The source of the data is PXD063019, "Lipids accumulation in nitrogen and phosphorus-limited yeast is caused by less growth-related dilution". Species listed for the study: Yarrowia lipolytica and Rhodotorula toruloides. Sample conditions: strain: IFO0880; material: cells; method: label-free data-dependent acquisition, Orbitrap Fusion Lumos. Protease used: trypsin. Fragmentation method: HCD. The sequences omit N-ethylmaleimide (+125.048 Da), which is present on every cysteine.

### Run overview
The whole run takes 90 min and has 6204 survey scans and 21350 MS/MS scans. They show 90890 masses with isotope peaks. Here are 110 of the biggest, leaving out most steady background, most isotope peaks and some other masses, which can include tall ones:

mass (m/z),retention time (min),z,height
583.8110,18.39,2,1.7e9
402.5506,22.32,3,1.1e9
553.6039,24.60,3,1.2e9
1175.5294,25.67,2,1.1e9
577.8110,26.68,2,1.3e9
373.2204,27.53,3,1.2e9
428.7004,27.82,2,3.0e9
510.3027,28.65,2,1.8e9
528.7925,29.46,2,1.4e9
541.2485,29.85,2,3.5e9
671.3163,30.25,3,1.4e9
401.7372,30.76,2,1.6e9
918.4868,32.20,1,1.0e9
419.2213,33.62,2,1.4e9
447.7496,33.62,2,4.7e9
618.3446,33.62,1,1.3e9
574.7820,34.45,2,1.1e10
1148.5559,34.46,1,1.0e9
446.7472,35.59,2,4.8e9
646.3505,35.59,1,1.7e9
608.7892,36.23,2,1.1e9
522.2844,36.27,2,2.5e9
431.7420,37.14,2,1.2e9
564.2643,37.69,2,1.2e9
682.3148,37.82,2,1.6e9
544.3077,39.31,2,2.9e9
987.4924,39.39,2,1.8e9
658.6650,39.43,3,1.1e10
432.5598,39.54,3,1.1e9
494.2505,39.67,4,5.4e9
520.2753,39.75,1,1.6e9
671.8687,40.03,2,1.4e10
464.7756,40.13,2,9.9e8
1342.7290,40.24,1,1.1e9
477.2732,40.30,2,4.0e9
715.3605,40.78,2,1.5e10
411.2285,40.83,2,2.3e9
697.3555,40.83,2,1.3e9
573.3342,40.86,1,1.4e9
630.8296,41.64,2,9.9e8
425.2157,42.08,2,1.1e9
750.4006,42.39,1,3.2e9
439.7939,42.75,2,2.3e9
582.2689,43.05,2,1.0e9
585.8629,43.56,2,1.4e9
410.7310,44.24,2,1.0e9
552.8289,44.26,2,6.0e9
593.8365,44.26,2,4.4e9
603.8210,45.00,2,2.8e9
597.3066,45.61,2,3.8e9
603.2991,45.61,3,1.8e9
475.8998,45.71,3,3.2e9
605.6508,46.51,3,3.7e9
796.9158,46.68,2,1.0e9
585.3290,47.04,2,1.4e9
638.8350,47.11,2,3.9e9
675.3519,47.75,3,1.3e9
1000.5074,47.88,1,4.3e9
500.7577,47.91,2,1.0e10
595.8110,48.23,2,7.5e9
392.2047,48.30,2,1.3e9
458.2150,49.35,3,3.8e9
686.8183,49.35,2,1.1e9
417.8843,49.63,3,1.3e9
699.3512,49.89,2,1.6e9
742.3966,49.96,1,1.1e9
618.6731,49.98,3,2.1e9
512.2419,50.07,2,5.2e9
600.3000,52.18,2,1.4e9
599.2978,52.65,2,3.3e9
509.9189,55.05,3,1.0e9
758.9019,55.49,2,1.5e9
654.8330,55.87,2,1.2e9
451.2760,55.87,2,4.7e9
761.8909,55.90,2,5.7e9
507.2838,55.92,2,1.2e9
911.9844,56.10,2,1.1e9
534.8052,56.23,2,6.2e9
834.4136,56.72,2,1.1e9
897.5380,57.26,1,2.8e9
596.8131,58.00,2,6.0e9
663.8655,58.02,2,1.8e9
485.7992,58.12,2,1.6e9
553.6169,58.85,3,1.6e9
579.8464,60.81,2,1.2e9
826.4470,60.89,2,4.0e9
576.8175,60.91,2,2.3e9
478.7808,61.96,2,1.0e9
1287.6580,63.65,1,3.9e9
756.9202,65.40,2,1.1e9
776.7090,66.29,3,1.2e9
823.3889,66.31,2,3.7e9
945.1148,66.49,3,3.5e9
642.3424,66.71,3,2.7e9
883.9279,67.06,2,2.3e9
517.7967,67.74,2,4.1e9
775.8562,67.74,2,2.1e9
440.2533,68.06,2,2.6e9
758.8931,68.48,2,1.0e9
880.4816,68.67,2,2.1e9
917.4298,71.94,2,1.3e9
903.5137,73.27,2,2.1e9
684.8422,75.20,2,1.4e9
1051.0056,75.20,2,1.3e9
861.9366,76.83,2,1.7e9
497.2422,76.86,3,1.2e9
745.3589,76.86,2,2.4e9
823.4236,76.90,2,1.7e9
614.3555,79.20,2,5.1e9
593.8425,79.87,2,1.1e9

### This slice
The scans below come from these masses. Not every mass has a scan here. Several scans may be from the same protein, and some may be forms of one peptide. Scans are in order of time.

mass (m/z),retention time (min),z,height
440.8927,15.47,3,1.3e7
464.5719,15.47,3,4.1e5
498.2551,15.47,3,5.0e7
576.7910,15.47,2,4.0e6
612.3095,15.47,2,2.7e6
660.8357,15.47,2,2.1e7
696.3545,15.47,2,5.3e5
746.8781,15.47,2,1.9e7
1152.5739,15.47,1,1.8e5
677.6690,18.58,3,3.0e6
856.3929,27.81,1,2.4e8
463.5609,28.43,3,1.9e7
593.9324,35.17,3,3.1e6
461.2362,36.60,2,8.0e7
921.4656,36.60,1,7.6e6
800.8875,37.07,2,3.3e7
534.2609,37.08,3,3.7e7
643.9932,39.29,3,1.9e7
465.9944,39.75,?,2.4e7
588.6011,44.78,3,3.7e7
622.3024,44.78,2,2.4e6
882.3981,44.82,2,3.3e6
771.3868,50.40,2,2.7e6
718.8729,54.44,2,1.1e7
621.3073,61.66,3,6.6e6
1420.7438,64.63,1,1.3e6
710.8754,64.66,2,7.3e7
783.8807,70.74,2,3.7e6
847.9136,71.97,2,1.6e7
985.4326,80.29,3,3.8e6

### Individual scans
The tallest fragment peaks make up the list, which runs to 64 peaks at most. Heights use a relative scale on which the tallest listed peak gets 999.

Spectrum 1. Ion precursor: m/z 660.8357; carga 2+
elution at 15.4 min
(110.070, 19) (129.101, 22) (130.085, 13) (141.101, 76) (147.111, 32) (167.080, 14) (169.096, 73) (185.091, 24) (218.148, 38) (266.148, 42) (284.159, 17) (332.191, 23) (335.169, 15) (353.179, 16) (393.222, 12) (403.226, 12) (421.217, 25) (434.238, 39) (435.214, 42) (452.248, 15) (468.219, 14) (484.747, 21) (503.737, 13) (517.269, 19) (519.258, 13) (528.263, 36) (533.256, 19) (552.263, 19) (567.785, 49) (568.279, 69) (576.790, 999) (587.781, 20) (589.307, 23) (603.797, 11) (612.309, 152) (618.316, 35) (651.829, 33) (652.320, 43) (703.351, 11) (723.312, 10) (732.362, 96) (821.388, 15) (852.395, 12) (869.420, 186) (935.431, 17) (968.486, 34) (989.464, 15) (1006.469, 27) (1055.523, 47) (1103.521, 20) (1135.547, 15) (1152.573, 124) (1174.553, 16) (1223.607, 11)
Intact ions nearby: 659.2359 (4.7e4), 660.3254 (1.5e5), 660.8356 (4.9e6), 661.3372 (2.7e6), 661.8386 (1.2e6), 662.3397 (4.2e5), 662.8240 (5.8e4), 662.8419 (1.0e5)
Shortlist:
#1 PAPSVHNTNANAK (confident, 99%)
Protein: Stress response protein NST1 (FGENESH: predicted gene_13.259, A0A0K3CNL1)
Fragment ions: y1 (147.111); y2 (218.148); y3 (332.191); y4 (403.226); y5 (517.269); y6 (618.316); y7 (732.362); y8 (869.420); y8(2+) (435.214); y9 (968.486); y9(2+) (484.747); y10 (1055.523); y10(2+) (528.263); y11 (1152.573); y11(2+) (576.790); y12 (1223.607); y12(2+) (612.309); b2 (169.096); b3 (266.148); b4 (353.179); b5 (452.248); b6 (589.307); b7 (703.351); b10 (989.464); b11 (1103.521); b11(2+) (552.263); b12 (1174.553); b12(2+) (587.781); y1-18 (129.101); y1-17 (130.085); y8-17 (852.395); y10-18(2+) (519.258); y11-17 (1135.547); y11-18(2+) (567.785); y11-17(2+) (568.279); y12-17(2+) (603.797); b4-18 (335.169); b5-18 (434.238); a2 (141.101); parent-18(2+) (651.829); parent-17(2+) (652.320); internal PS-18 (167.080); internal PS (185.091); internal PSV (284.159); internal PSVH (421.217); imm. H (110.070)

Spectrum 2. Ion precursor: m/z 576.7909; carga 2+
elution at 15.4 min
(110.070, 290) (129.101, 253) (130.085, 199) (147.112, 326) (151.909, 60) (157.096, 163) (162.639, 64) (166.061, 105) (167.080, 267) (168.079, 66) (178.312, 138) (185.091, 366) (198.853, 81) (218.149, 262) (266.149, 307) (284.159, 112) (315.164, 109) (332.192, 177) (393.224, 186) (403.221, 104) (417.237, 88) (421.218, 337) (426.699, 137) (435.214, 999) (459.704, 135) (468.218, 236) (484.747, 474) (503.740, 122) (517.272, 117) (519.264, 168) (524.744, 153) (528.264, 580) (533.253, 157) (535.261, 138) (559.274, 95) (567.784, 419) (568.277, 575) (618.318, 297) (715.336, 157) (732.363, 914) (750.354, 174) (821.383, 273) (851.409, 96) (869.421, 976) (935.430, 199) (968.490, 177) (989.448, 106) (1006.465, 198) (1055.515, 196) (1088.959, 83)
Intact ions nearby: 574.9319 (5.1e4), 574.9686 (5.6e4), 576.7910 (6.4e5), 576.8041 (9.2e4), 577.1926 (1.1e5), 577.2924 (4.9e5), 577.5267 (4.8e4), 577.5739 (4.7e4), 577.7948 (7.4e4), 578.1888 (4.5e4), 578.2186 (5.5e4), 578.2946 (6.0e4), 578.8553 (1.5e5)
Compared with scan 1, the neutral mass is about 168.09 Da lighter. The two peak together, so the shorter may have broken off the longer in the ion source. Shared peaks include that scan's y6, y7, y8, y8(2+), y9, y9(2+), y10 and y10(2+). Shifted by that mass: scan 1's b4 to 185.091 (b2 here), b5 to 284.159 (b3 here), b6 to 421.218 (b4 here), b7 to 535.261 (b5 here), b10 to 821.383 (b8 here).
Shortlist:
#1 PSVHNTNANAK (confident, 99%)
Protein: Stress response protein NST1 (FGENESH: predicted gene_13.259, A0A0K3CNL1)
Fragment ions: y1 (147.112); y2 (218.149); y3 (332.192); y5 (517.272); y6 (618.318); y7 (732.363); y8 (869.421); y8(2+) (435.214); y9 (968.490); y9(2+) (484.747); y10 (1055.515); y10(2+) (528.264); b2 (185.091); b3 (284.159); b4 (421.218); b5 (535.261); b7 (750.354); b8 (821.383); b9 (935.430); b9(2+) (468.218); b10 (1006.465); b10(2+) (503.740); y1-18 (129.101); y1-17 (130.085); y3-17 (315.164); y7-17 (715.336); y8-18 (851.409); y8-17(2+) (426.699); y10-18(2+) (519.264); b2-18 (167.080); b3-18 (266.149); b9-17(2+) (459.704); b10-17 (989.448); a2 (157.096); a4 (393.224); parent-18(2+) (567.784); parent-17(2+) (568.277); imm. H (110.070)

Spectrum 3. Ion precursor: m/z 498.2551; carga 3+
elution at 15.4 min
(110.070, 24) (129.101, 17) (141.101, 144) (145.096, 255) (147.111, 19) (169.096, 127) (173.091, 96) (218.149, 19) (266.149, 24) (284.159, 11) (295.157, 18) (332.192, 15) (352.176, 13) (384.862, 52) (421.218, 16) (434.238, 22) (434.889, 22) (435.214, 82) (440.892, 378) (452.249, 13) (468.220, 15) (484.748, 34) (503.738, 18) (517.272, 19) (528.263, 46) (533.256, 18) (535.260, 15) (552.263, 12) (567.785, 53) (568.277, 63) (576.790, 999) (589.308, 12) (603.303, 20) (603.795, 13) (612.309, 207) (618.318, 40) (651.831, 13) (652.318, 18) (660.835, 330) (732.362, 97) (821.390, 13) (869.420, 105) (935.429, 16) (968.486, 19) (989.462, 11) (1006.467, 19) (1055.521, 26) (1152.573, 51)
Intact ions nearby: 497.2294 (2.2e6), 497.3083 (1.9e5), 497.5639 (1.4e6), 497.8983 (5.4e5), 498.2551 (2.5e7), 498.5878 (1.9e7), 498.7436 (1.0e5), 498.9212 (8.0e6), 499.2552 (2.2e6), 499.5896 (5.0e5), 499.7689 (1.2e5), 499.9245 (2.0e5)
Relative to scan 1, this peptide measures about 172.09 Da heavier. The two peak together, so the shorter may have broken off the longer in the ion source. Recurring here: that scan's y8(2+), y9, y9(2+), y10, y10(2+), y11, y11(2+) and y12(2+).
Shortlist:
#1 TAPAPSVHNTNANAK (confident, 99%)
Protein: Stress response protein NST1 (FGENESH: predicted gene_13.259, A0A0K3CNL1)
Fragment ions: y1 (147.111); y2 (218.149); y3 (332.192); y5 (517.272); y6 (618.318); y7 (732.362); y8 (869.420); y8(2+) (435.214); y9 (968.486); y9(2+) (484.748); y10 (1055.521); y10(2+) (528.263); y11 (1152.573); y11(2+) (576.790); y12(2+) (612.309); y13(2+) (660.835); y13(3+) (440.892); b2 (173.091); y1-18 (129.101); y11-18(2+) (567.785); y11-17(2+) (568.277); y12-18(2+) (603.303); y12-17(2+) (603.795); y13-18(2+) (651.831); y13-17(2+) (652.318); a2 (145.096); internal AP-28 (141.101); internal AP (169.096); internal PAP (266.149); internal PSV (284.159); internal PSVH (421.218); internal PAPSV (452.249); internal PSVHN (535.260); internal PAPSVH (589.308); imm. H (110.070)

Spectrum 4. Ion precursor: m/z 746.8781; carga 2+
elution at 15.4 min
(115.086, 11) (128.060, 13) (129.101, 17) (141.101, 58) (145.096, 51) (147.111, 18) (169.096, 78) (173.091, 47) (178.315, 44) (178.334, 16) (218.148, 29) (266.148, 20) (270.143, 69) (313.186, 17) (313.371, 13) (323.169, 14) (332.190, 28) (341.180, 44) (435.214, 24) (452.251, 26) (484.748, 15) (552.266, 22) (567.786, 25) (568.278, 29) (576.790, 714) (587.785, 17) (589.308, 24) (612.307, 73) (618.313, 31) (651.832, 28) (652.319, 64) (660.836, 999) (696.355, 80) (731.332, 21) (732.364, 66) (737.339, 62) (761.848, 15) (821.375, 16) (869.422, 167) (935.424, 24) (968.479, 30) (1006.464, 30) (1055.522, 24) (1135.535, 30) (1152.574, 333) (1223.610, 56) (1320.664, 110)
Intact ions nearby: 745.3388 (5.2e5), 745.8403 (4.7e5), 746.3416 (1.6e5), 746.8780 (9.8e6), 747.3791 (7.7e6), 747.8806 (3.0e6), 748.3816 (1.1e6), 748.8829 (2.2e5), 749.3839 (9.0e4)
Same neutral mass as scan 3, in a different charge state and at about the same time. Shared peaks include that scan's y8(2+), y9, y9(2+), y10, y11, y11(2+), y12(2+) and y13(2+).
Shortlist:
#1 TAPAPSVHNTNANAK (confident, 99%)
Protein: Stress response protein NST1 (FGENESH: predicted gene_13.259, A0A0K3CNL1)
Fragment ions: y1 (147.111); y2 (218.148); y3 (332.190); y6 (618.313); y7 (732.364); y8 (869.422); y8(2+) (435.214); y9 (968.479); y9(2+) (484.748); y10 (1055.522); y11 (1152.574); y11(2+) (576.790); y12 (1223.610); y12(2+) (612.307); y13 (1320.664); y13(2+) (660.836); y14(2+) (696.355); b2 (173.091); b3 (270.143); b4 (341.180); y1-18 (129.101); y11-17 (1135.535); y11-18(2+) (567.786); y11-17(2+) (568.278); y13-18(2+) (651.832); y13-17(2+) (652.319); b4-18 (323.169); a2 (145.096); a4 (313.186); internal AP-28 (141.101); internal AP (169.096); internal PAP (266.148); internal PAPSV (452.251); internal PAPSVH (589.308)

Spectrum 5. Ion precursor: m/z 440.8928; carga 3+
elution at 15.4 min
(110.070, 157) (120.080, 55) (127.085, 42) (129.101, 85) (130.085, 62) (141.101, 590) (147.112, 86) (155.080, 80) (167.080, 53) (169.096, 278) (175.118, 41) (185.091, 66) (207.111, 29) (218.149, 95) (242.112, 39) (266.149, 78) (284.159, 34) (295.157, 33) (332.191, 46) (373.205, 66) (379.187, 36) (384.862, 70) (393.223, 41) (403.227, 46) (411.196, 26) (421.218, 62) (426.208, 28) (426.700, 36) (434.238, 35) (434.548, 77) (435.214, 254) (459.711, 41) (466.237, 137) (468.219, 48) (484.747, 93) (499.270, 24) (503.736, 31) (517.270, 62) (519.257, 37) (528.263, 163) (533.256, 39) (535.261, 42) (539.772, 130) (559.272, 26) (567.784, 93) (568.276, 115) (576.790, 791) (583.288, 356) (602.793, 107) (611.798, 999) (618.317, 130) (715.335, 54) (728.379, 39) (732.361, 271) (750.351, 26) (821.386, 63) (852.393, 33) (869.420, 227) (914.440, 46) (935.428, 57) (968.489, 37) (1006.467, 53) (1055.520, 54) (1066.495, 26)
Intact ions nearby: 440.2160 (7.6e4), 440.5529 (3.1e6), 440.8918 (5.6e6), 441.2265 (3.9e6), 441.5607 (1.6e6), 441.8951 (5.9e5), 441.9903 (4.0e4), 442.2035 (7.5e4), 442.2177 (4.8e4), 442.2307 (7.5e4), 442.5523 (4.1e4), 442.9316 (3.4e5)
Same neutral mass as scan 1, at another charge and at about the same time. Recurring here: scan 1's y7, y8, y8(2+), y9, y9(2+), y10, y10(2+) and y11(2+).
Shortlist:
#1 PAPSVHNTNANAK (confident, 99%)
Protein: Stress response protein NST1 (FGENESH: predicted gene_13.259, A0A0K3CNL1)
Fragment ions: y1 (147.112); y2 (218.149); y3 (332.191); y4 (403.227); y5 (517.270); y6 (618.317); y7 (732.361); y8 (869.420); y8(2+) (435.214); y9 (968.489); y9(2+) (484.747); y10 (1055.520); y10(2+) (528.263); y11(2+) (576.790); y11(3+) (384.862); b2 (169.096); b3 (266.149); b6(2+) (295.157); y1-18 (129.101); y1-17 (130.085); y7-17 (715.335); y8-17 (852.393); y8-18(2+) (426.208); y8-17(2+) (426.700); y10-18(2+) (519.257); y11-18(2+) (567.784); y11-17(2+) (568.276); b5-18 (434.238); a2 (141.101); internal PS-18 (167.080); internal PS (185.091); internal PSV (284.159); internal PSVH (421.218); internal PSVHN (535.261); imm. H (110.070)

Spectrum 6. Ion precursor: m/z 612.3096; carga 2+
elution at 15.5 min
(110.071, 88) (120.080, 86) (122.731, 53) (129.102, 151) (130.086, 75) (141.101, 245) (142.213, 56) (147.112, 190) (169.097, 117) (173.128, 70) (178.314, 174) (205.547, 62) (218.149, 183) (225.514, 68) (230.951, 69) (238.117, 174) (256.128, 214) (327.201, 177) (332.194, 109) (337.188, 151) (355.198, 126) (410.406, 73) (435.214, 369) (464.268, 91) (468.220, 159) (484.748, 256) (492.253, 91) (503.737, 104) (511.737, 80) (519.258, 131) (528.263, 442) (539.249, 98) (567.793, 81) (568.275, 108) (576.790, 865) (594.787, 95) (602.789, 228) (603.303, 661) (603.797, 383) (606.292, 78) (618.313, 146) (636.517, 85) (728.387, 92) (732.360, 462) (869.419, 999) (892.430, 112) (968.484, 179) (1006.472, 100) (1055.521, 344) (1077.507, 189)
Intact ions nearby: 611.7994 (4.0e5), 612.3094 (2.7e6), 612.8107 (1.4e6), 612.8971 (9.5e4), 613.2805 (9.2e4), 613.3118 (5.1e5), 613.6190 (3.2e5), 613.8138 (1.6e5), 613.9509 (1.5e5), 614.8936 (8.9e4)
Relative to scan 2, this peptide measures about 71.04 Da heavier. The two peak together, so the shorter may have broken off the longer in the ion source. Shared peaks include that scan's y6, y7, y8, y8(2+), y9, y9(2+), y10 and y10(2+). Moved by the same mass: scan 2's b2 to 256.128 (b3 here), b3 to 355.198 (b4 here), b4 to 492.253 (b5 here), b5 to 606.292 (b6 here), b8 to 892.430 (b9 here).
Shortlist:
#1 APSVHNTNANAK (confident, 99%)
Protein: Stress response protein NST1 (FGENESH: predicted gene_13.259, A0A0K3CNL1)
Fragment ions: y1 (147.112); y2 (218.149); y3 (332.194); y6 (618.313); y7 (732.360); y8 (869.419); y8(2+) (435.214); y9 (968.484); y9(2+) (484.748); y10 (1055.521); y10(2+) (528.263); y11(2+) (576.790); b2 (169.097); b3 (256.128); b4 (355.198); b5 (492.253); b6 (606.292); b9 (892.430); b10 (1006.472); b10(2+) (503.737); b11 (1077.507); b11(2+) (539.249); y1-18 (129.102); y1-17 (130.086); y10-18(2+) (519.258); y11-18(2+) (567.793); y11-17(2+) (568.275); b3-18 (238.117); b4-18 (337.188); a2 (141.101); a4 (327.201); parent-18(2+) (603.303); parent-17(2+) (603.797); imm. H (110.071)

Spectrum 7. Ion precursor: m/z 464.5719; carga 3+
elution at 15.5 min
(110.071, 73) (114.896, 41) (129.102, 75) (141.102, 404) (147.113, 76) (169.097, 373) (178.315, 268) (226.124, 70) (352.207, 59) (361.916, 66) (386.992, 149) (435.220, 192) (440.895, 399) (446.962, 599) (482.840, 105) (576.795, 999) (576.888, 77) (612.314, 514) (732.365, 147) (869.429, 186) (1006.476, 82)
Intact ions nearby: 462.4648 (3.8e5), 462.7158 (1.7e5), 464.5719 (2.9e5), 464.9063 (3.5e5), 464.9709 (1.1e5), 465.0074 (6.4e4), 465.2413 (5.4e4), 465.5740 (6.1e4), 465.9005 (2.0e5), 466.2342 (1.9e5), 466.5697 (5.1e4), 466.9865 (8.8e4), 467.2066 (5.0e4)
Against scan 1, this peptide measures about 71.04 Da heavier. The two peak together, so the shorter may have broken off the longer in the ion source. Recurring here: that scan's y1, y7, y8, y8(2+), y11(2+) and y12(2+).
Shortlist:
#1 APAPSVHNTNANAK (probable, 90%)
Protein: Stress response protein NST1 (FGENESH: predicted gene_13.259, A0A0K3CNL1)
Fragment ions: y1 (147.113); y7 (732.365); y8 (869.429); y8(2+) (435.220); y11(2+) (576.795); y12(2+) (612.314); y13(3+) (440.895); b2 (169.097); y1-18 (129.102); a2 (141.102); imm. H (110.071)

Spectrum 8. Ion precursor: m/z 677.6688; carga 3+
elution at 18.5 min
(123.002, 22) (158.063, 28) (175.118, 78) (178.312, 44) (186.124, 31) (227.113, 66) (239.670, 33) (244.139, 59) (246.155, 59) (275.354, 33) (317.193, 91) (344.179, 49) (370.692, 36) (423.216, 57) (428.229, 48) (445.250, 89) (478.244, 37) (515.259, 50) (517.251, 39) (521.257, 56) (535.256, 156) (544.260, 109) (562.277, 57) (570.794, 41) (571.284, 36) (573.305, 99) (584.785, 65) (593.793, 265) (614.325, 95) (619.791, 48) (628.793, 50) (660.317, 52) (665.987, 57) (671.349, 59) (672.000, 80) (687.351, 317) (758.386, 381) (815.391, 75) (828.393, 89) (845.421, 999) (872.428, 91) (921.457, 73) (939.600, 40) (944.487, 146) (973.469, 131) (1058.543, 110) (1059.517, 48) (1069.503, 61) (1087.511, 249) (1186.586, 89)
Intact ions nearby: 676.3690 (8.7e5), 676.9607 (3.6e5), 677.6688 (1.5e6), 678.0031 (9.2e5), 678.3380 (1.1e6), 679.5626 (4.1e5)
Shortlist:
#1 SRPSSVGSGGTNVSANQQAAR (confident, 99%)
Protein: BY PROTMAP: gi|342319728|gb|EGU11675.1| Proteasome subunit alpha type [Rhodotorula glutinis ATCC 204091] (FGENESH: predicted gene_6.402, A0A0K3CCZ4)
Fragment ions: y1 (175.118); y2 (246.155); y3 (317.193); y4 (445.250); y5 (573.305); y6 (687.351); y6(2+) (344.179); y8 (845.421); y8(2+) (423.216); y9 (944.487); y10 (1058.543); b2 (244.139); b4 (428.229); b5 (515.259); b6 (614.325); b7 (671.349); b8 (758.386); b9 (815.391); b10 (872.428); b11 (973.469); b12 (1087.511); b12(2+) (544.260); b13 (1186.586); b13(2+) (593.793); y8-17 (828.393); y10-17(2+) (521.257); y11-18(2+) (571.284); b2-17 (227.113); b8-18(2+) (370.692); b12-18 (1069.503); b12-18(2+) (535.256); b13-18(2+) (584.785); b14-17(2+) (628.793); a12 (1059.517); parent-17(3+) (672.000)

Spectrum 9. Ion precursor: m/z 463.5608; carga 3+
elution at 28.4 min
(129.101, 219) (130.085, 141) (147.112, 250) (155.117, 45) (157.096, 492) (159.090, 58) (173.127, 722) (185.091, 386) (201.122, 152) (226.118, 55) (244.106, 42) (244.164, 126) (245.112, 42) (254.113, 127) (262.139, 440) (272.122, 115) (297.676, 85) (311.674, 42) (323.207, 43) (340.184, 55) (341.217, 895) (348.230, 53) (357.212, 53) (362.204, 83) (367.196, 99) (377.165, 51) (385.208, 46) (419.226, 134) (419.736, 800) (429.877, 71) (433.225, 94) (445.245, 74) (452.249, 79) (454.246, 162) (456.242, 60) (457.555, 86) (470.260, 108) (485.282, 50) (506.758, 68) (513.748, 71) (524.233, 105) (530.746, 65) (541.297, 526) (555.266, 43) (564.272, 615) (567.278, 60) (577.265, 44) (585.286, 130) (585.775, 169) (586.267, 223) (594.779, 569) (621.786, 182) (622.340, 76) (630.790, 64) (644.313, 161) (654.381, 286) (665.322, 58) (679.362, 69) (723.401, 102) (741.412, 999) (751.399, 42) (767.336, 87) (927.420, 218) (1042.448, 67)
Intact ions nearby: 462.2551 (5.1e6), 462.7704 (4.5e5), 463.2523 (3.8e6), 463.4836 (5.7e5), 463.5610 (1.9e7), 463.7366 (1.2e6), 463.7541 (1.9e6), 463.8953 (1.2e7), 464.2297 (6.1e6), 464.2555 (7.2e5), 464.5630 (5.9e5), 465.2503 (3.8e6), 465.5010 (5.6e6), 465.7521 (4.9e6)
Shortlist:
#1 TVQRHGWFDDK (confident, 99%)
Protein: Phosphatidylethanolamine N-methyltransferase (FGENESH: predicted gene_13.185, A0A0K3CLF7)
Fragment ions: y1 (147.112); y2 (262.139); y3 (377.165); y4 (524.233); y6 (767.336); y8(2+) (530.746); y9(2+) (594.779); y10(2+) (644.313); y10(3+) (429.877); b2 (201.122); b4 (485.282); b5 (622.340); b5(2+) (311.674); b6 (679.362); b6(2+) (340.184); b7(2+) (433.225); b8(2+) (506.758); b9(2+) (564.272); b10(2+) (621.786); y1-18 (129.101); y1-17 (130.085); y2-17 (245.112); y9-18(2+) (585.775); y9-17(2+) (586.267); b9-18(2+) (555.266); a2 (173.127); parent-18(3+) (457.555); internal GW (244.106); imm. W (159.090)

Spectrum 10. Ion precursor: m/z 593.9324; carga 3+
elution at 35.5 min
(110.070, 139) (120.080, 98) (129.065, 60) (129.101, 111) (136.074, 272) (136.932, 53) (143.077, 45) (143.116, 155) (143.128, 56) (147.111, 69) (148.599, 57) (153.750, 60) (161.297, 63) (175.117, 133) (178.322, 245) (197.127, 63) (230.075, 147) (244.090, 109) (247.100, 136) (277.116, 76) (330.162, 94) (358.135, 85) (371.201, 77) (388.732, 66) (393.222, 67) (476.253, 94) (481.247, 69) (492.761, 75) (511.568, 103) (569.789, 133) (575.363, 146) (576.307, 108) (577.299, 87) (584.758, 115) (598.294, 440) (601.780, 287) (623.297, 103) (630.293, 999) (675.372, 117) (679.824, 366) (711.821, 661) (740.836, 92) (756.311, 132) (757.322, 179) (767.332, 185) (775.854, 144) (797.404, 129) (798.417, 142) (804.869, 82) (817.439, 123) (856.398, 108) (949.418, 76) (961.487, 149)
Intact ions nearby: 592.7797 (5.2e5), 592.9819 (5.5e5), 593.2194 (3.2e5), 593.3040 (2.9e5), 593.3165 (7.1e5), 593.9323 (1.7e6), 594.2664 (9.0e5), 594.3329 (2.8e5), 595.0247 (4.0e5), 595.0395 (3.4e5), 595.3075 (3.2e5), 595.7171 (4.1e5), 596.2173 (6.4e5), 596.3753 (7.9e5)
Shortlist:
#1 GGDQYGPRPGGDM(+15.99)PFGR (confident, 99%)
Protein: BY PROTMAP: gi|342319728|gb|EGU11675.1| Proteasome subunit alpha type [Rhodotorula glutinis ATCC 204091] (FGENESH: predicted gene_6.402, A0A0K3CCZ4)
Fragment ions: y1 (175.117); y4 (476.253); y5 (623.297); y9 (949.418); y11(2+) (601.780); y12(2+) (630.293); y13(2+) (711.821); y14(2+) (775.854); b3 (230.075); b4 (358.135); y11-64(2+) (569.789); y12-64(2+) (598.294); y13-64(2+) (679.824); y14-17(2+) (767.332); imm. F (120.080); imm. Y (136.074)

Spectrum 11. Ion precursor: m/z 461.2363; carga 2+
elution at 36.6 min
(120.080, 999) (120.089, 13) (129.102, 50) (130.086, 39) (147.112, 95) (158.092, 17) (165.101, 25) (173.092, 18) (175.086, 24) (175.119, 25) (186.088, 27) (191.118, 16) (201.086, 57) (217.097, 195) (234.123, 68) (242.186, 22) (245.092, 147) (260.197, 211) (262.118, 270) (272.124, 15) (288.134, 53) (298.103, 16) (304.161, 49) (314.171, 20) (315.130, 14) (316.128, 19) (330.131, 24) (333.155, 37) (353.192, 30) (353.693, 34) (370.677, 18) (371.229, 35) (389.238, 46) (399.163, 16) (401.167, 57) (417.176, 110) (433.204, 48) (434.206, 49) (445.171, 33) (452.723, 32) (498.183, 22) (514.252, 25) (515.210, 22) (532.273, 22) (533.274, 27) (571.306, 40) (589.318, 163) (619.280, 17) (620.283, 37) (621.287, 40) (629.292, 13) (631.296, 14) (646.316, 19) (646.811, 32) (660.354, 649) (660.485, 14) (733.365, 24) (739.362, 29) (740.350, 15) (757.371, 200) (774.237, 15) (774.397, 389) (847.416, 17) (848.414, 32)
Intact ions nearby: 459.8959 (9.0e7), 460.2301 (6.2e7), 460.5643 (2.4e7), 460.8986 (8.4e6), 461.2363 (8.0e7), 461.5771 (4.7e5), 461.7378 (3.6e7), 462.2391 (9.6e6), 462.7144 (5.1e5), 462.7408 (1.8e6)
Shortlist:
#1 FNAEAELK (confident, 99%)
Protein: RHTO0S07e07294g1_1 (RHTO0S_07e07294g, A0A061B822)
Fragment ions: y1 (147.112); y2 (260.197); y3 (389.238); y5 (589.318); y6 (660.354); y7 (774.397); b2 (262.118); b3 (333.155); y1-18 (129.102); y1-17 (130.086); y2-18 (242.186); y3-18 (371.229); y5-18 (571.306); y7-17 (757.371); b2-17 (245.092); b3-17 (316.128); b4-17 (445.171); a2 (234.123); parent-17(2+) (452.723); internal NA-28 (158.092); internal AE-28 (173.092); internal NA (186.088); internal AE (201.086); internal AEA (272.124); internal AEL (314.171); internal NAE (315.130); internal EAE (330.131); internal AEAE (401.167); imm. F (120.080)
Looks chimeric with: AFREDLNVEER, charge 3, m/z 459.90; its peaks: y1 (175.119); y2 (304.161); y3 (433.204); y4 (532.273); b5 (619.280); y5 (646.316)

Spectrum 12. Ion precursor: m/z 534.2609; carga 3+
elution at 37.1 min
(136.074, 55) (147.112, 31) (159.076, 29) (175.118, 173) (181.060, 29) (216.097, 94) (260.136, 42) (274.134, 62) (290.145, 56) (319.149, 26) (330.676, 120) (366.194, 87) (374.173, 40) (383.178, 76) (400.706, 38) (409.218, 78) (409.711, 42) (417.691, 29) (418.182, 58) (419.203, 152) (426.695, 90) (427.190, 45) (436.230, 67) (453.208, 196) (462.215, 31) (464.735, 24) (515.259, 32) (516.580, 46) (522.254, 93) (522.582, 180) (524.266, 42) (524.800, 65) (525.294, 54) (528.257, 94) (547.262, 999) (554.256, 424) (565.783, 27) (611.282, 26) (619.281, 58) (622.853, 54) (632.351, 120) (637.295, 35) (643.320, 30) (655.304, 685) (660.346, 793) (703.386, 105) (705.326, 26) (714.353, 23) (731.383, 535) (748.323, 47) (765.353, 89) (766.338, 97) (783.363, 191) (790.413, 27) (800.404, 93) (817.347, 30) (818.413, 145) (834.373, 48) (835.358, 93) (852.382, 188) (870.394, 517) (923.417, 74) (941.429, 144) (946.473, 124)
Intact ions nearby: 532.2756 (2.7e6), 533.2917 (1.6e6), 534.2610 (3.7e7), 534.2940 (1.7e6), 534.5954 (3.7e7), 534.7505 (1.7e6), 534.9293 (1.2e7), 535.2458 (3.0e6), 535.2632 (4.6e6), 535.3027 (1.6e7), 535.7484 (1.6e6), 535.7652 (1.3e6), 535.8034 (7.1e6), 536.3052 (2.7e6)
Shortlist:
#1 RFDQLASQTTYDR (confident, 99%)
Protein: RHTO0S07e07294g1_1 (RHTO0S_07e07294g, A0A061B822)
Fragment ions: y1 (175.118); y2 (290.145); y3 (453.208); y4 (554.256); y5 (655.304); y6 (783.363); y7 (870.394); y8 (941.429); b3 (419.203); b4 (547.262); b4(2+) (274.134); b5 (660.346); b5(2+) (330.676); b6 (731.383); b6(2+) (366.194); b7 (818.413); b7(2+) (409.711); b8 (946.473); b9(2+) (524.266); y5-18 (637.295); y5-18(2+) (319.149); y6-18 (765.353); y6-17 (766.338); y6-18(2+) (383.178); y7-18 (852.382); y7-18(2+) (426.695); y7-17(2+) (427.190); y8-18 (923.417); y8-18(2+) (462.215); b5-17 (643.320); b6-17 (714.353); b7-18 (800.404); b7-18(2+) (400.706); b8-18(2+) (464.735); b9-18(2+) (515.259); b10-18(2+) (565.783); b12-17(2+) (705.326); a5 (632.351); a6 (703.386); parent-18(3+) (528.257); internal AS (159.076); internal SQ (216.097); imm. Y (136.074)

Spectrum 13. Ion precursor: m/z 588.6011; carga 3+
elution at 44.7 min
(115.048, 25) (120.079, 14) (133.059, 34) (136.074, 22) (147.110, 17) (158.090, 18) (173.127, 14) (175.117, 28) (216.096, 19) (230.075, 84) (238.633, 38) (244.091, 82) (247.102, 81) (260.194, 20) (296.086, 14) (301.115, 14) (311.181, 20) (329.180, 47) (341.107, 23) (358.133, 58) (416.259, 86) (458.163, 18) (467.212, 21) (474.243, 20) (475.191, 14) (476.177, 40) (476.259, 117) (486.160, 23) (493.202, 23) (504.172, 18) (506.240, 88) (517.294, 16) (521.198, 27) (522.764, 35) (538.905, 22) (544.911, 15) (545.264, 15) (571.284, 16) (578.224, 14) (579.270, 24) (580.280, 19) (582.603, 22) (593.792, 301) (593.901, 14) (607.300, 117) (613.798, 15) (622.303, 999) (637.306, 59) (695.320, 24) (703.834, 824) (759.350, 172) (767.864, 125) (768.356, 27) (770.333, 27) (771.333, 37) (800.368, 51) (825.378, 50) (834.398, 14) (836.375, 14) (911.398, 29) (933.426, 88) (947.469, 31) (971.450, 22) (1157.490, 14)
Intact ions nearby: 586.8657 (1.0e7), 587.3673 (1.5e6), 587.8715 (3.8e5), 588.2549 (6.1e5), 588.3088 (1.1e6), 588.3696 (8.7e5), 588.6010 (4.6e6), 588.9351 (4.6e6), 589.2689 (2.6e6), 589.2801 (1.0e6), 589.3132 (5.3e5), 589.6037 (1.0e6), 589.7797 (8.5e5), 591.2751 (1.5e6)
Compared with scan 10, this peptide measures about 15.99 Da lighter. The peaks in common include scan 10's b3, b4, y1 and y4. Shifted by that mass, divided by the ion's charge: that scan's y5 to 607.300, y9 to 933.426, y11(2+) to 593.792, y12(2+) to 622.303, y13(2+) to 703.834.
Shortlist:
#1 GGDQYGPRPGGDMPFGR (confident, 99%)
Protein: BY PROTMAP: gi|342319728|gb|EGU11675.1| Proteasome subunit alpha type [Rhodotorula glutinis ATCC 204091] (FGENESH: predicted gene_6.402, A0A0K3CCZ4)
Fragment ions: y1 (175.117); y4 (476.259); y4(2+) (238.633); y5 (607.300); y8 (836.375); y9 (933.426); y9(2+) (467.212); y10(2+) (545.264); y11(2+) (593.792); y12(2+) (622.303); y13(2+) (703.834); y14(2+) (767.864); y15(2+) (825.378); b2 (115.048); b3 (230.075); b4 (358.133); b5 (521.198); b6 (578.224); b12 (1157.490); y1-17 (158.090); y12-17(2+) (613.798); y13-17(2+) (695.320); y14-17(2+) (759.350); b4-17 (341.107); b5-17 (504.172); b9-17 (911.398); a5 (493.202); parent-18(3+) (582.603); internal DQ-28 (216.096); internal DQ (244.091); internal GDQ (301.115); internal GPR (311.181); internal YGPR (474.243); internal PRPGGD (580.280); imm. F (120.079); imm. Y (136.074)

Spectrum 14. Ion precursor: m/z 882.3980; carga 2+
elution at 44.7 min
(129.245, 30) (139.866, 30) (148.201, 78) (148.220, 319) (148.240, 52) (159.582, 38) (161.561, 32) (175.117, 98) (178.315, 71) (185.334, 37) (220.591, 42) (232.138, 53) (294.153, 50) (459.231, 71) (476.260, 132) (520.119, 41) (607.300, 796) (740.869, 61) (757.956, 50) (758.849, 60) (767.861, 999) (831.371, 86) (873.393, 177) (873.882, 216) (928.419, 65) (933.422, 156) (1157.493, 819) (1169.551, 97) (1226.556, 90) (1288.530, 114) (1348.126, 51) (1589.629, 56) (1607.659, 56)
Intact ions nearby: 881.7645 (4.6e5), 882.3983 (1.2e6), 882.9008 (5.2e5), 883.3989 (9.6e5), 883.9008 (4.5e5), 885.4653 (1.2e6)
The same neutral mass as scan 13, in a different charge state and at about the same time. The peaks in common include scan 13's b12, y1, y4, y5, y9 and y14(2+).
Shortlist:
#1 GGDQYGPRPGGDMPFGR (probable, 90%)
Protein: BY PROTMAP: gi|342319728|gb|EGU11675.1| Proteasome subunit alpha type [Rhodotorula glutinis ATCC 204091] (FGENESH: predicted gene_6.402, A0A0K3CCZ4)
Fragment ions: y1 (175.117); y2 (232.138); y4 (476.260); y5 (607.300); y9 (933.422); y14(2+) (767.861); b8 (831.371); b9 (928.419); b12 (1157.493); b13 (1288.530); y4-17 (459.231); y11-17 (1169.551); y14-18(2+) (758.849); parent-18(2+) (873.393); parent-17(2+) (873.882)

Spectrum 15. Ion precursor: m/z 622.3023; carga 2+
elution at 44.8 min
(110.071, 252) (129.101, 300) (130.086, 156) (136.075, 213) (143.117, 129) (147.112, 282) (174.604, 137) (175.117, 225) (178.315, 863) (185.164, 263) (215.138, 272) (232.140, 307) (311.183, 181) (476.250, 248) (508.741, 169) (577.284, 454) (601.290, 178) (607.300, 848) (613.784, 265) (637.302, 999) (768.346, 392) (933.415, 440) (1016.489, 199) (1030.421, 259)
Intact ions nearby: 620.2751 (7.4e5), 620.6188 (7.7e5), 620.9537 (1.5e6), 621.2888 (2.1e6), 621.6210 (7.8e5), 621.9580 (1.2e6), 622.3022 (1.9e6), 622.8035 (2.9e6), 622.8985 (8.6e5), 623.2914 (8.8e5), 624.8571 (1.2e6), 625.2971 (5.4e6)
Compared with scan 14, this peptide measures about 520.19 Da lighter. The peaks in common include that scan's y1, y2, y5 and y9. Shifted by that mass: scan 14's b8 to 311.183 (b3 here), b12 to 637.302 (b7 here), b13 to 768.346 (b8 here).
Shortlist:
#1 GPRPGGDMPFGR (probable, 90%)
Protein: BY PROTMAP: gi|342319728|gb|EGU11675.1| Proteasome subunit alpha type [Rhodotorula glutinis ATCC 204091] (FGENESH: predicted gene_6.402, A0A0K3CCZ4)
Fragment ions: y1 (175.117); y2 (232.140); y5 (607.300); y9 (933.415); b3 (311.183); b7 (637.302); b8 (768.346); parent-17(2+) (613.784)

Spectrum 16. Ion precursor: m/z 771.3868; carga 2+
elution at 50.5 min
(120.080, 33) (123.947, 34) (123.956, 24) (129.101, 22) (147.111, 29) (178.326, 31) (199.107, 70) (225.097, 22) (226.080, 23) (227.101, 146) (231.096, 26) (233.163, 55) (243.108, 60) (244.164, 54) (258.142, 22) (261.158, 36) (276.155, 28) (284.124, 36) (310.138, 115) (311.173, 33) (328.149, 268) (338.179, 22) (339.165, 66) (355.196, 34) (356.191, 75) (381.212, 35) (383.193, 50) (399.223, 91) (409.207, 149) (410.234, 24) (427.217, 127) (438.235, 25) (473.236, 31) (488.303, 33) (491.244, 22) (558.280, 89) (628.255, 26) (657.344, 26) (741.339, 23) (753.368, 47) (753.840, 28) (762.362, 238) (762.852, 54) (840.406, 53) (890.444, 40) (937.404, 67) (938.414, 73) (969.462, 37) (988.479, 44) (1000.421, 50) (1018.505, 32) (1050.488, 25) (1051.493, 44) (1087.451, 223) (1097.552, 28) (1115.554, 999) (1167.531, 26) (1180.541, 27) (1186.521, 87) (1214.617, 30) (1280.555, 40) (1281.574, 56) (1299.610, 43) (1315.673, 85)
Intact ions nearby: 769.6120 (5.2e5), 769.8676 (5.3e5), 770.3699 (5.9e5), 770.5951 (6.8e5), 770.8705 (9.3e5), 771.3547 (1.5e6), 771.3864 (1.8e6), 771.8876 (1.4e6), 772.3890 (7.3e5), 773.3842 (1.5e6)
Shortlist:
#1 PETVPQSAEDLVEK (confident, 99%)
Protein: Phosphatidylethanolamine N-methyltransferase (FGENESH: predicted gene_13.185, A0A0K3CLF7)
Fragment ions: y1 (147.111); y2 (276.155); y4 (488.303); y8 (890.444); y9 (1018.505); y10 (1115.554); y10(2+) (558.280); y11 (1214.617); y12 (1315.673); b2 (227.101); b3 (328.149); b4 (427.217); y1-18 (129.101); y2-18 (258.142); y10-18 (1097.552); b3-18 (310.138); b4-18 (409.207); a2 (199.107); a4 (399.223); internal ET (231.096); internal PQSAED (628.255)

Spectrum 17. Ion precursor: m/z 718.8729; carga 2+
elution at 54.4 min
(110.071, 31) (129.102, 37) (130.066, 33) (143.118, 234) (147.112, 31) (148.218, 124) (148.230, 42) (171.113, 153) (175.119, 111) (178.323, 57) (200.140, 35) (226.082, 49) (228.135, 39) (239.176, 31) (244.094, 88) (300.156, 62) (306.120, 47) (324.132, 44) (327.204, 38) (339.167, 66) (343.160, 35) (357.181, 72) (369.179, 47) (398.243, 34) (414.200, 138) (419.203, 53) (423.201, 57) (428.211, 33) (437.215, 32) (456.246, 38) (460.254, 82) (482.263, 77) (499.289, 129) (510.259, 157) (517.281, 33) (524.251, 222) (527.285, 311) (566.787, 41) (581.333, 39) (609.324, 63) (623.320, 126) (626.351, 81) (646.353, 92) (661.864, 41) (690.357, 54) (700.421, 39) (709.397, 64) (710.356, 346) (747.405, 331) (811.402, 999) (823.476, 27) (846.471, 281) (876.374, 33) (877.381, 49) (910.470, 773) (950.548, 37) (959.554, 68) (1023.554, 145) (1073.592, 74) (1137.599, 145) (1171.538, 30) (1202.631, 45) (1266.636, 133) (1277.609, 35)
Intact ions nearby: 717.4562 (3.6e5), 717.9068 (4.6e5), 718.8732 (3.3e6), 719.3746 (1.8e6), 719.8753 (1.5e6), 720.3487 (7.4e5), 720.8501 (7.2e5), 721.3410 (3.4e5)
Shortlist:
#1 AVENLVTSVTTM(+15.99)R (confident, 99%)
Protein: Uncharacterized protein (AAT19DRAFT_14731, A0A2T0A8N6)
Fragment ions: y1 (175.119); y3 (423.201); y4 (524.251); y5 (623.320); y6 (710.356); y7 (811.402); y8 (910.470); y9 (1023.554); y10 (1137.599); y11 (1266.636); b2 (171.113); b3 (300.156); b4 (414.200); b5 (527.285); b6 (626.351); y4-64 (460.254); y6-64 (646.353); y7-64 (747.405); y8-64 (846.471); y9-64 (959.554); y10-64 (1073.592); b5-17 (510.259); b6-17 (609.324); b7-18 (709.397); a2 (143.118); a5 (499.289); internal NL-28 (200.140); internal EN-18 (226.082); internal NL (228.135); internal EN (244.094); internal NLV (327.204); internal ENL-18 (339.167); internal VEN (343.160); internal ENL (357.181); internal VENL (456.246)

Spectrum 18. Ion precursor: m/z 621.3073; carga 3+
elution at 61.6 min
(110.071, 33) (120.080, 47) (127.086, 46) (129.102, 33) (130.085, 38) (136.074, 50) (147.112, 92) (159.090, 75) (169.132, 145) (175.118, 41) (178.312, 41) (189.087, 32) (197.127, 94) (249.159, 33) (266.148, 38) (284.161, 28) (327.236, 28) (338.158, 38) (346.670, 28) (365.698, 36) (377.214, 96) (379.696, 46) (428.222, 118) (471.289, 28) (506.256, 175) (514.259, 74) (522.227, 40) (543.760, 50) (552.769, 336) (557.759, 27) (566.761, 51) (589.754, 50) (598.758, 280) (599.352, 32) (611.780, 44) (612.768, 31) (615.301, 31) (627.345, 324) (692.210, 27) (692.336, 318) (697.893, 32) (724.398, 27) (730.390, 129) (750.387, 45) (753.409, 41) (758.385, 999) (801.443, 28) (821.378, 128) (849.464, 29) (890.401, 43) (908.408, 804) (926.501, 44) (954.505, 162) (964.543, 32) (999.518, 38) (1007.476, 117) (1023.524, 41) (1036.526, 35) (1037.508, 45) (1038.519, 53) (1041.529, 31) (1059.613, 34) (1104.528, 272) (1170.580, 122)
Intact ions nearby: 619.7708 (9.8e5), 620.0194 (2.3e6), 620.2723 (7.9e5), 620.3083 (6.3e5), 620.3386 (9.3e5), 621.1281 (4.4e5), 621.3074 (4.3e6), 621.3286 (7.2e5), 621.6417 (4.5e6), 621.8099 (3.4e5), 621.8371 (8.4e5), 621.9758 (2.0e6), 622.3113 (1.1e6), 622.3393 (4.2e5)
Shortlist:
#1 IRDELMPVSEWETTR (confident, 99%)
Protein: Uncharacterized protein (FGENESH: predicted gene_12.57, A0A0K3CS74)
Fragment ions: y1 (175.118); y3 (377.214); y4 (506.256); y5 (692.336); y5(2+) (346.670); y6 (821.378); y7 (908.408); y8 (1007.476); y9 (1104.528); y9(2+) (552.769); b4 (514.259); b5 (627.345); b6 (758.385); b6(2+) (379.696); b7(2+) (428.222); b8 (954.505); b9 (1041.529); b10 (1170.580); y5-17(2+) (338.158); y7-18 (890.401); y9-18(2+) (543.760); b2-17(2+) (127.086); b9-18 (1023.524); a5 (599.352); a6 (730.390); parent-18(3+) (615.301); internal PV-28 (169.132); internal PV (197.127); internal PVS-18 (266.148); internal PVS (284.161); imm. W (159.090)

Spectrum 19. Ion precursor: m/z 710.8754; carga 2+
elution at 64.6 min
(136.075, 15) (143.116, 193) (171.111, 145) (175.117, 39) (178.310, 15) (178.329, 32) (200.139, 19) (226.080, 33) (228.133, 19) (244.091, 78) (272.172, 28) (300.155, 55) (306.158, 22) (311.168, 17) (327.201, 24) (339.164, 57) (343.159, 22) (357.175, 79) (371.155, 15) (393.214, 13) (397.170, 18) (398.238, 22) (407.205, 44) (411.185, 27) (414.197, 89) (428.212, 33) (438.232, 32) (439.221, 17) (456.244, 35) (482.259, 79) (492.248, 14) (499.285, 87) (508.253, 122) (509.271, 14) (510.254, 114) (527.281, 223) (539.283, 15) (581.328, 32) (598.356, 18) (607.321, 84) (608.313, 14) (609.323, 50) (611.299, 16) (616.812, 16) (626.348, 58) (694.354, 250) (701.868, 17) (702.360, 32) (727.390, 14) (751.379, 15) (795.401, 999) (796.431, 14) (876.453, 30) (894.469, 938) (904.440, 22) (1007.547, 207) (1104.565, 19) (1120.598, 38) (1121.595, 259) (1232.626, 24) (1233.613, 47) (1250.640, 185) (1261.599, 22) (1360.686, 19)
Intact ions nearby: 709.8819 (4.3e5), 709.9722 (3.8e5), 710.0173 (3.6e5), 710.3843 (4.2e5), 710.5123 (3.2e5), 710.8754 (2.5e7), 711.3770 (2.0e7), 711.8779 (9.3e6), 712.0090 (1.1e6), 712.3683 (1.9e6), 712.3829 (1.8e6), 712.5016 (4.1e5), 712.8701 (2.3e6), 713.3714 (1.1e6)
Against scan 17, this peptide measures about 15.99 Da lighter. Recurring here: scan 17's b2, b3, b4, b5, b6 and y1. Moved by the same mass: that scan's y3 to 407.205, y4 to 508.253, y5 to 607.321, y6 to 694.354, y7 to 795.401.
Shortlist:
#1 AVENLVTSVTTMR (confident, 99%)
Protein: Uncharacterized protein (AAT19DRAFT_14731, A0A2T0A8N6)
Fragment ions: y1 (175.117); y2 (306.158); y3 (407.205); y4 (508.253); y5 (607.321); y6 (694.354); y7 (795.401); y8 (894.469); y9 (1007.547); y10 (1121.595); y11 (1250.640); b2 (171.111); b3 (300.155); b4 (414.197); b5 (527.281); b6 (626.348); b7 (727.390); y6-17(2+) (339.164); y8-18 (876.453); y8-17(2+) (439.221); y10-17 (1104.565); y11-18 (1232.626); y11-17 (1233.613); y11-18(2+) (616.812); b4-17 (397.170); b5-18 (509.271); b5-17 (510.254); b6-17 (609.323); a2 (143.116); a5 (499.285); a6 (598.356); parent-18(2+) (701.868); parent-17(2+) (702.360); internal NL-28 (200.139); internal EN-18 (226.080); internal NL (228.133); internal EN (244.091); internal NLV (327.201); internal VEN (343.159); internal ENL (357.175); internal VENL (456.244)

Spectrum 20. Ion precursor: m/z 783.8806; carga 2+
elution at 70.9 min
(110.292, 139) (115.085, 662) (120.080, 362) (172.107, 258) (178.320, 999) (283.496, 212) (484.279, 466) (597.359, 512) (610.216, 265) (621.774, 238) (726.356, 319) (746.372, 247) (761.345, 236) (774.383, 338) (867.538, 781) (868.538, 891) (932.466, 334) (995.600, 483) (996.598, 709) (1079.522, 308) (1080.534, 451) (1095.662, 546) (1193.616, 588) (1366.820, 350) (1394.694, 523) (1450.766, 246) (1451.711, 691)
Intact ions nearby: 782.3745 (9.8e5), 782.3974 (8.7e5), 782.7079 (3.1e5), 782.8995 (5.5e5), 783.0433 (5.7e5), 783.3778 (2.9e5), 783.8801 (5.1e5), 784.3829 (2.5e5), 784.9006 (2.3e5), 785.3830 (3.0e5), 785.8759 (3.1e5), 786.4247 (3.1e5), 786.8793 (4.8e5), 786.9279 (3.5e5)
Shortlist: no reliable match

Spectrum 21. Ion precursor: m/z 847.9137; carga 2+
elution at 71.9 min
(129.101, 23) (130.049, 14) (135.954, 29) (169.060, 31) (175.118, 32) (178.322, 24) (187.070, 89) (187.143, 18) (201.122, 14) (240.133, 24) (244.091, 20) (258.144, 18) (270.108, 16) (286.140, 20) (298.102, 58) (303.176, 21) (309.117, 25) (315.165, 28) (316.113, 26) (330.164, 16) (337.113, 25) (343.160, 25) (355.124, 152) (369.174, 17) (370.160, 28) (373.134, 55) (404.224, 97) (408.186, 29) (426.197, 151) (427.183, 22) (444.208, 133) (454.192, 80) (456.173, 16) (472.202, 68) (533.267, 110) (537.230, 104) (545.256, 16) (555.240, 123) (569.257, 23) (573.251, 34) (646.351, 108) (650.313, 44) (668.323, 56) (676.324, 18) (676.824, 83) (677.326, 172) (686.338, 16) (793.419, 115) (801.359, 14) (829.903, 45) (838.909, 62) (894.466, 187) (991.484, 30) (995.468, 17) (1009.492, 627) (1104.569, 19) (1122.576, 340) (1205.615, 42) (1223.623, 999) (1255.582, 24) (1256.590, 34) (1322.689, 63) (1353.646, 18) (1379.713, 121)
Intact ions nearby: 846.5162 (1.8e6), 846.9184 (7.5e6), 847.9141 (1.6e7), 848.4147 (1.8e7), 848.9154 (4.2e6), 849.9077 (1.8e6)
Shortlist:
#1 EGEGVTIDTFLETQR (confident, 99%)
Protein: BY PROTMAP: gi|472587133|gb|EMS24632.1| Sds3-like family protein [Rhodosporidium toruloides NP11] gi|647394681|emb|CDR35914.1| RHTO0S01e10044g1_1 [Rhodosporidium toruloides] (FGENESH: predicted gene_2.442, A0A0K3C9T3)
Fragment ions: y1 (175.118); y2 (303.176); y3 (404.224); y4 (533.267); y5 (646.351); y6 (793.419); y7 (894.466); y8 (1009.492); y9 (1122.576); y10 (1223.623); y11 (1322.689); y12 (1379.713); b2 (187.070); b3 (316.113); b4 (373.134); b5 (472.202); b6 (573.251); b7 (686.338); b8 (801.359); y8-18 (991.484); y9-18 (1104.569); y10-18 (1205.615); b2-18 (169.060); b3-18 (298.102); b4-18 (355.124); b5-18 (454.192); b6-18 (555.240); b7-18 (668.323); a5 (444.208); a6 (545.256); parent-18(2+) (838.909); internal VT (201.122); internal GVT-18 (240.133); internal GEG (244.091); internal GVT (258.144); internal EGV (286.140); internal TID (330.164); internal GEGV (343.160)

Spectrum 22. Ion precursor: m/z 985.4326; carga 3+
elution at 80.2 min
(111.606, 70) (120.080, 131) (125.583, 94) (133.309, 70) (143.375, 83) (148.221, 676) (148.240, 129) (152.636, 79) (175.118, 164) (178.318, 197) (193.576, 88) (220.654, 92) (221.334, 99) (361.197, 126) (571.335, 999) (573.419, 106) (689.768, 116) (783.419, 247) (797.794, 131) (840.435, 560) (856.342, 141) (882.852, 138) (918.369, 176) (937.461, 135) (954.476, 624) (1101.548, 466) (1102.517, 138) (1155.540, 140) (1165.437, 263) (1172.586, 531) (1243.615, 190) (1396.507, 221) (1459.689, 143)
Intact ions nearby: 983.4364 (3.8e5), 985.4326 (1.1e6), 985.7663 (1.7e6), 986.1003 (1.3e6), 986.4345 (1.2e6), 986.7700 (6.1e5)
Shortlist:
#1 VMYHSCN(+0.98)GFSSGVDTAAFNGPDPLWR (likely, 80%)
Protein: RHTO0S07e07294g1_1 (RHTO0S_07e07294g, A0A061B822), if the peptide is right
Fragment ions: y1 (175.118); y2 (361.197); y4 (571.335); y6 (783.419); y7 (840.435); y8 (954.476); y9 (1101.548); y10 (1172.586); y11 (1243.615); y13 (1459.689); b9 (1165.437); b12 (1396.507); b15(2+) (856.342); y8-17 (937.461); y10-17 (1155.540); b12-18(2+) (689.768); b16-18(2+) (882.852); b17-18(2+) (918.369); imm. F (120.080)

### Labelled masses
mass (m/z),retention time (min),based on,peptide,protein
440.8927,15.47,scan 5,PAPSVHNTNANAK,Stress response protein NST1 (A0A0K3CNL1)
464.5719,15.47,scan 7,APAPSVHNTNANAK,Stress response protein NST1 (A0A0K3CNL1)
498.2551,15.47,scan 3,TAPAPSVHNTNANAK,Stress response protein NST1 (A0A0K3CNL1)
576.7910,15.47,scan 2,PSVHNTNANAK,Stress response protein NST1 (A0A0K3CNL1)
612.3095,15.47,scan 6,APSVHNTNANAK,Stress response protein NST1 (A0A0K3CNL1)
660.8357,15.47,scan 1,PAPSVHNTNANAK,Stress response protein NST1 (A0A0K3CNL1)
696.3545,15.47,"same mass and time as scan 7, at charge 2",APAPSVHNTNANAK,Stress response protein NST1 (A0A0K3CNL1)
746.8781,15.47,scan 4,TAPAPSVHNTNANAK,Stress response protein NST1 (A0A0K3CNL1)
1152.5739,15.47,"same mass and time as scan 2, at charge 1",PSVHNTNANAK,Stress response protein NST1 (A0A0K3CNL1)
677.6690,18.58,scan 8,SRPSSVGSGGTNVSANQQAAR,BY PROTMAP: gi|342319728|gb|EGU11675.1| Proteasome subunit alpha type [Rhodotorula glutinis ATCC 204091] (A0A0K3CCZ4)
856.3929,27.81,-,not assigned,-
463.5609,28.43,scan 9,TVQRHGWFDDK,Phosphatidylethanolamine N-methyltransferase (A0A0K3CLF7)
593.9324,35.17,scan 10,GGDQYGPRPGGDM(+15.99)PFGR,BY PROTMAP: gi|342319728|gb|EGU11675.1| Proteasome subunit alpha type [Rhodotorula glutinis ATCC 204091] (A0A0K3CCZ4)
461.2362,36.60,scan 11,FNAEAELK,RHTO0S07e07294g1_1 (A0A061B822)
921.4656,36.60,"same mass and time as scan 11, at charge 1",FNAEAELK,RHTO0S07e07294g1_1 (A0A061B822)
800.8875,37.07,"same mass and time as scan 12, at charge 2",RFDQLASQTTYDR,RHTO0S07e07294g1_1 (A0A061B822)
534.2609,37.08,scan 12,RFDQLASQTTYDR,RHTO0S07e07294g1_1 (A0A061B822)
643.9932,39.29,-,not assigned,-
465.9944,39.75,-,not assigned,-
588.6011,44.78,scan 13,GGDQYGPRPGGDMPFGR,BY PROTMAP: gi|342319728|gb|EGU11675.1| Proteasome subunit alpha type [Rhodotorula glutinis ATCC 204091] (A0A0K3CCZ4)
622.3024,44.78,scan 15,GPRPGGDMPFGR,BY PROTMAP: gi|342319728|gb|EGU11675.1| Proteasome subunit alpha type [Rhodotorula glutinis ATCC 204091] (A0A0K3CCZ4)
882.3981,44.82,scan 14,GGDQYGPRPGGDMPFGR,BY PROTMAP: gi|342319728|gb|EGU11675.1| Proteasome subunit alpha type [Rhodotorula glutinis ATCC 204091] (A0A0K3CCZ4)
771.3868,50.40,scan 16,PETVPQSAEDLVEK,Phosphatidylethanolamine N-methyltransferase (A0A0K3CLF7)
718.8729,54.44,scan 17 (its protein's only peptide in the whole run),AVENLVTSVTTM(+15.99)R,Uncharacterized protein (A0A2T0A8N6) (rests on one peptide)
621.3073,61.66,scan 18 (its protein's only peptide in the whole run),IRDELMPVSEWETTR,Uncharacterized protein (A0A0K3CS74) (rests on one peptide)
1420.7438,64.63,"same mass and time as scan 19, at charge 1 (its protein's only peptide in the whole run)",AVENLVTSVTTMR,Uncharacterized protein (A0A2T0A8N6) (rests on one peptide)
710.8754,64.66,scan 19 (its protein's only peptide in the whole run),AVENLVTSVTTMR,Uncharacterized protein (A0A2T0A8N6) (rests on one peptide)
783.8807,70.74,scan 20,not assigned,-
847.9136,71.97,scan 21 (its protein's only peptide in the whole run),EGEGVTIDTFLETQR,BY PROTMAP: gi|472587133|gb|EMS24632.1| Sds3-like family protein [Rhodosporidium toruloides NP11] gi|647394681|emb|CDR35914.1| RHTO0S01e10044g1_1 [Rhodosporidium toruloides] (A0A0K3C9T3) (rests on one peptide)
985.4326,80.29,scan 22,VMYHSCN(+0.98)GFSSGVDTAAFNGPDPLWR (uncertain),"RHTO0S07e07294g1_1 (A0A061B822), if the peptide is right"

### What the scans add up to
- Scans 1, 2, 3, 4, 5, 6 and 7: 5 peptides of Stress response protein NST1 (FGENESH: predicted gene_13.259, A0A0K3CNL1). These scans cover residues 434-448 of its 1458 residues.
- Scans 8, 10, 13, 14 and 15: 3 peptides of BY PROTMAP: gi|342319728|gb|EGU11675.1| Proteasome subunit alpha type [Rhodotorula glutinis ATCC 204091] (FGENESH: predicted gene_6.402, A0A0K3CCZ4). These scans cover residues 240-256 and 381-401 of its 1211 residues.
- Scans 9 and 16: 2 peptides of Phosphatidylethanolamine N-methyltransferase (FGENESH: predicted gene_13.185, A0A0K3CLF7). These scans cover residues 150-160 and 923-936 of its 1055 residues.
- Scans 11 and 12: 2 peptides of RHTO0S07e07294g1_1 (RHTO0S_07e07294g, A0A061B822). These scans cover residues 453-465 and 523-530 of its 698 residues. Scan 22 may belong here too.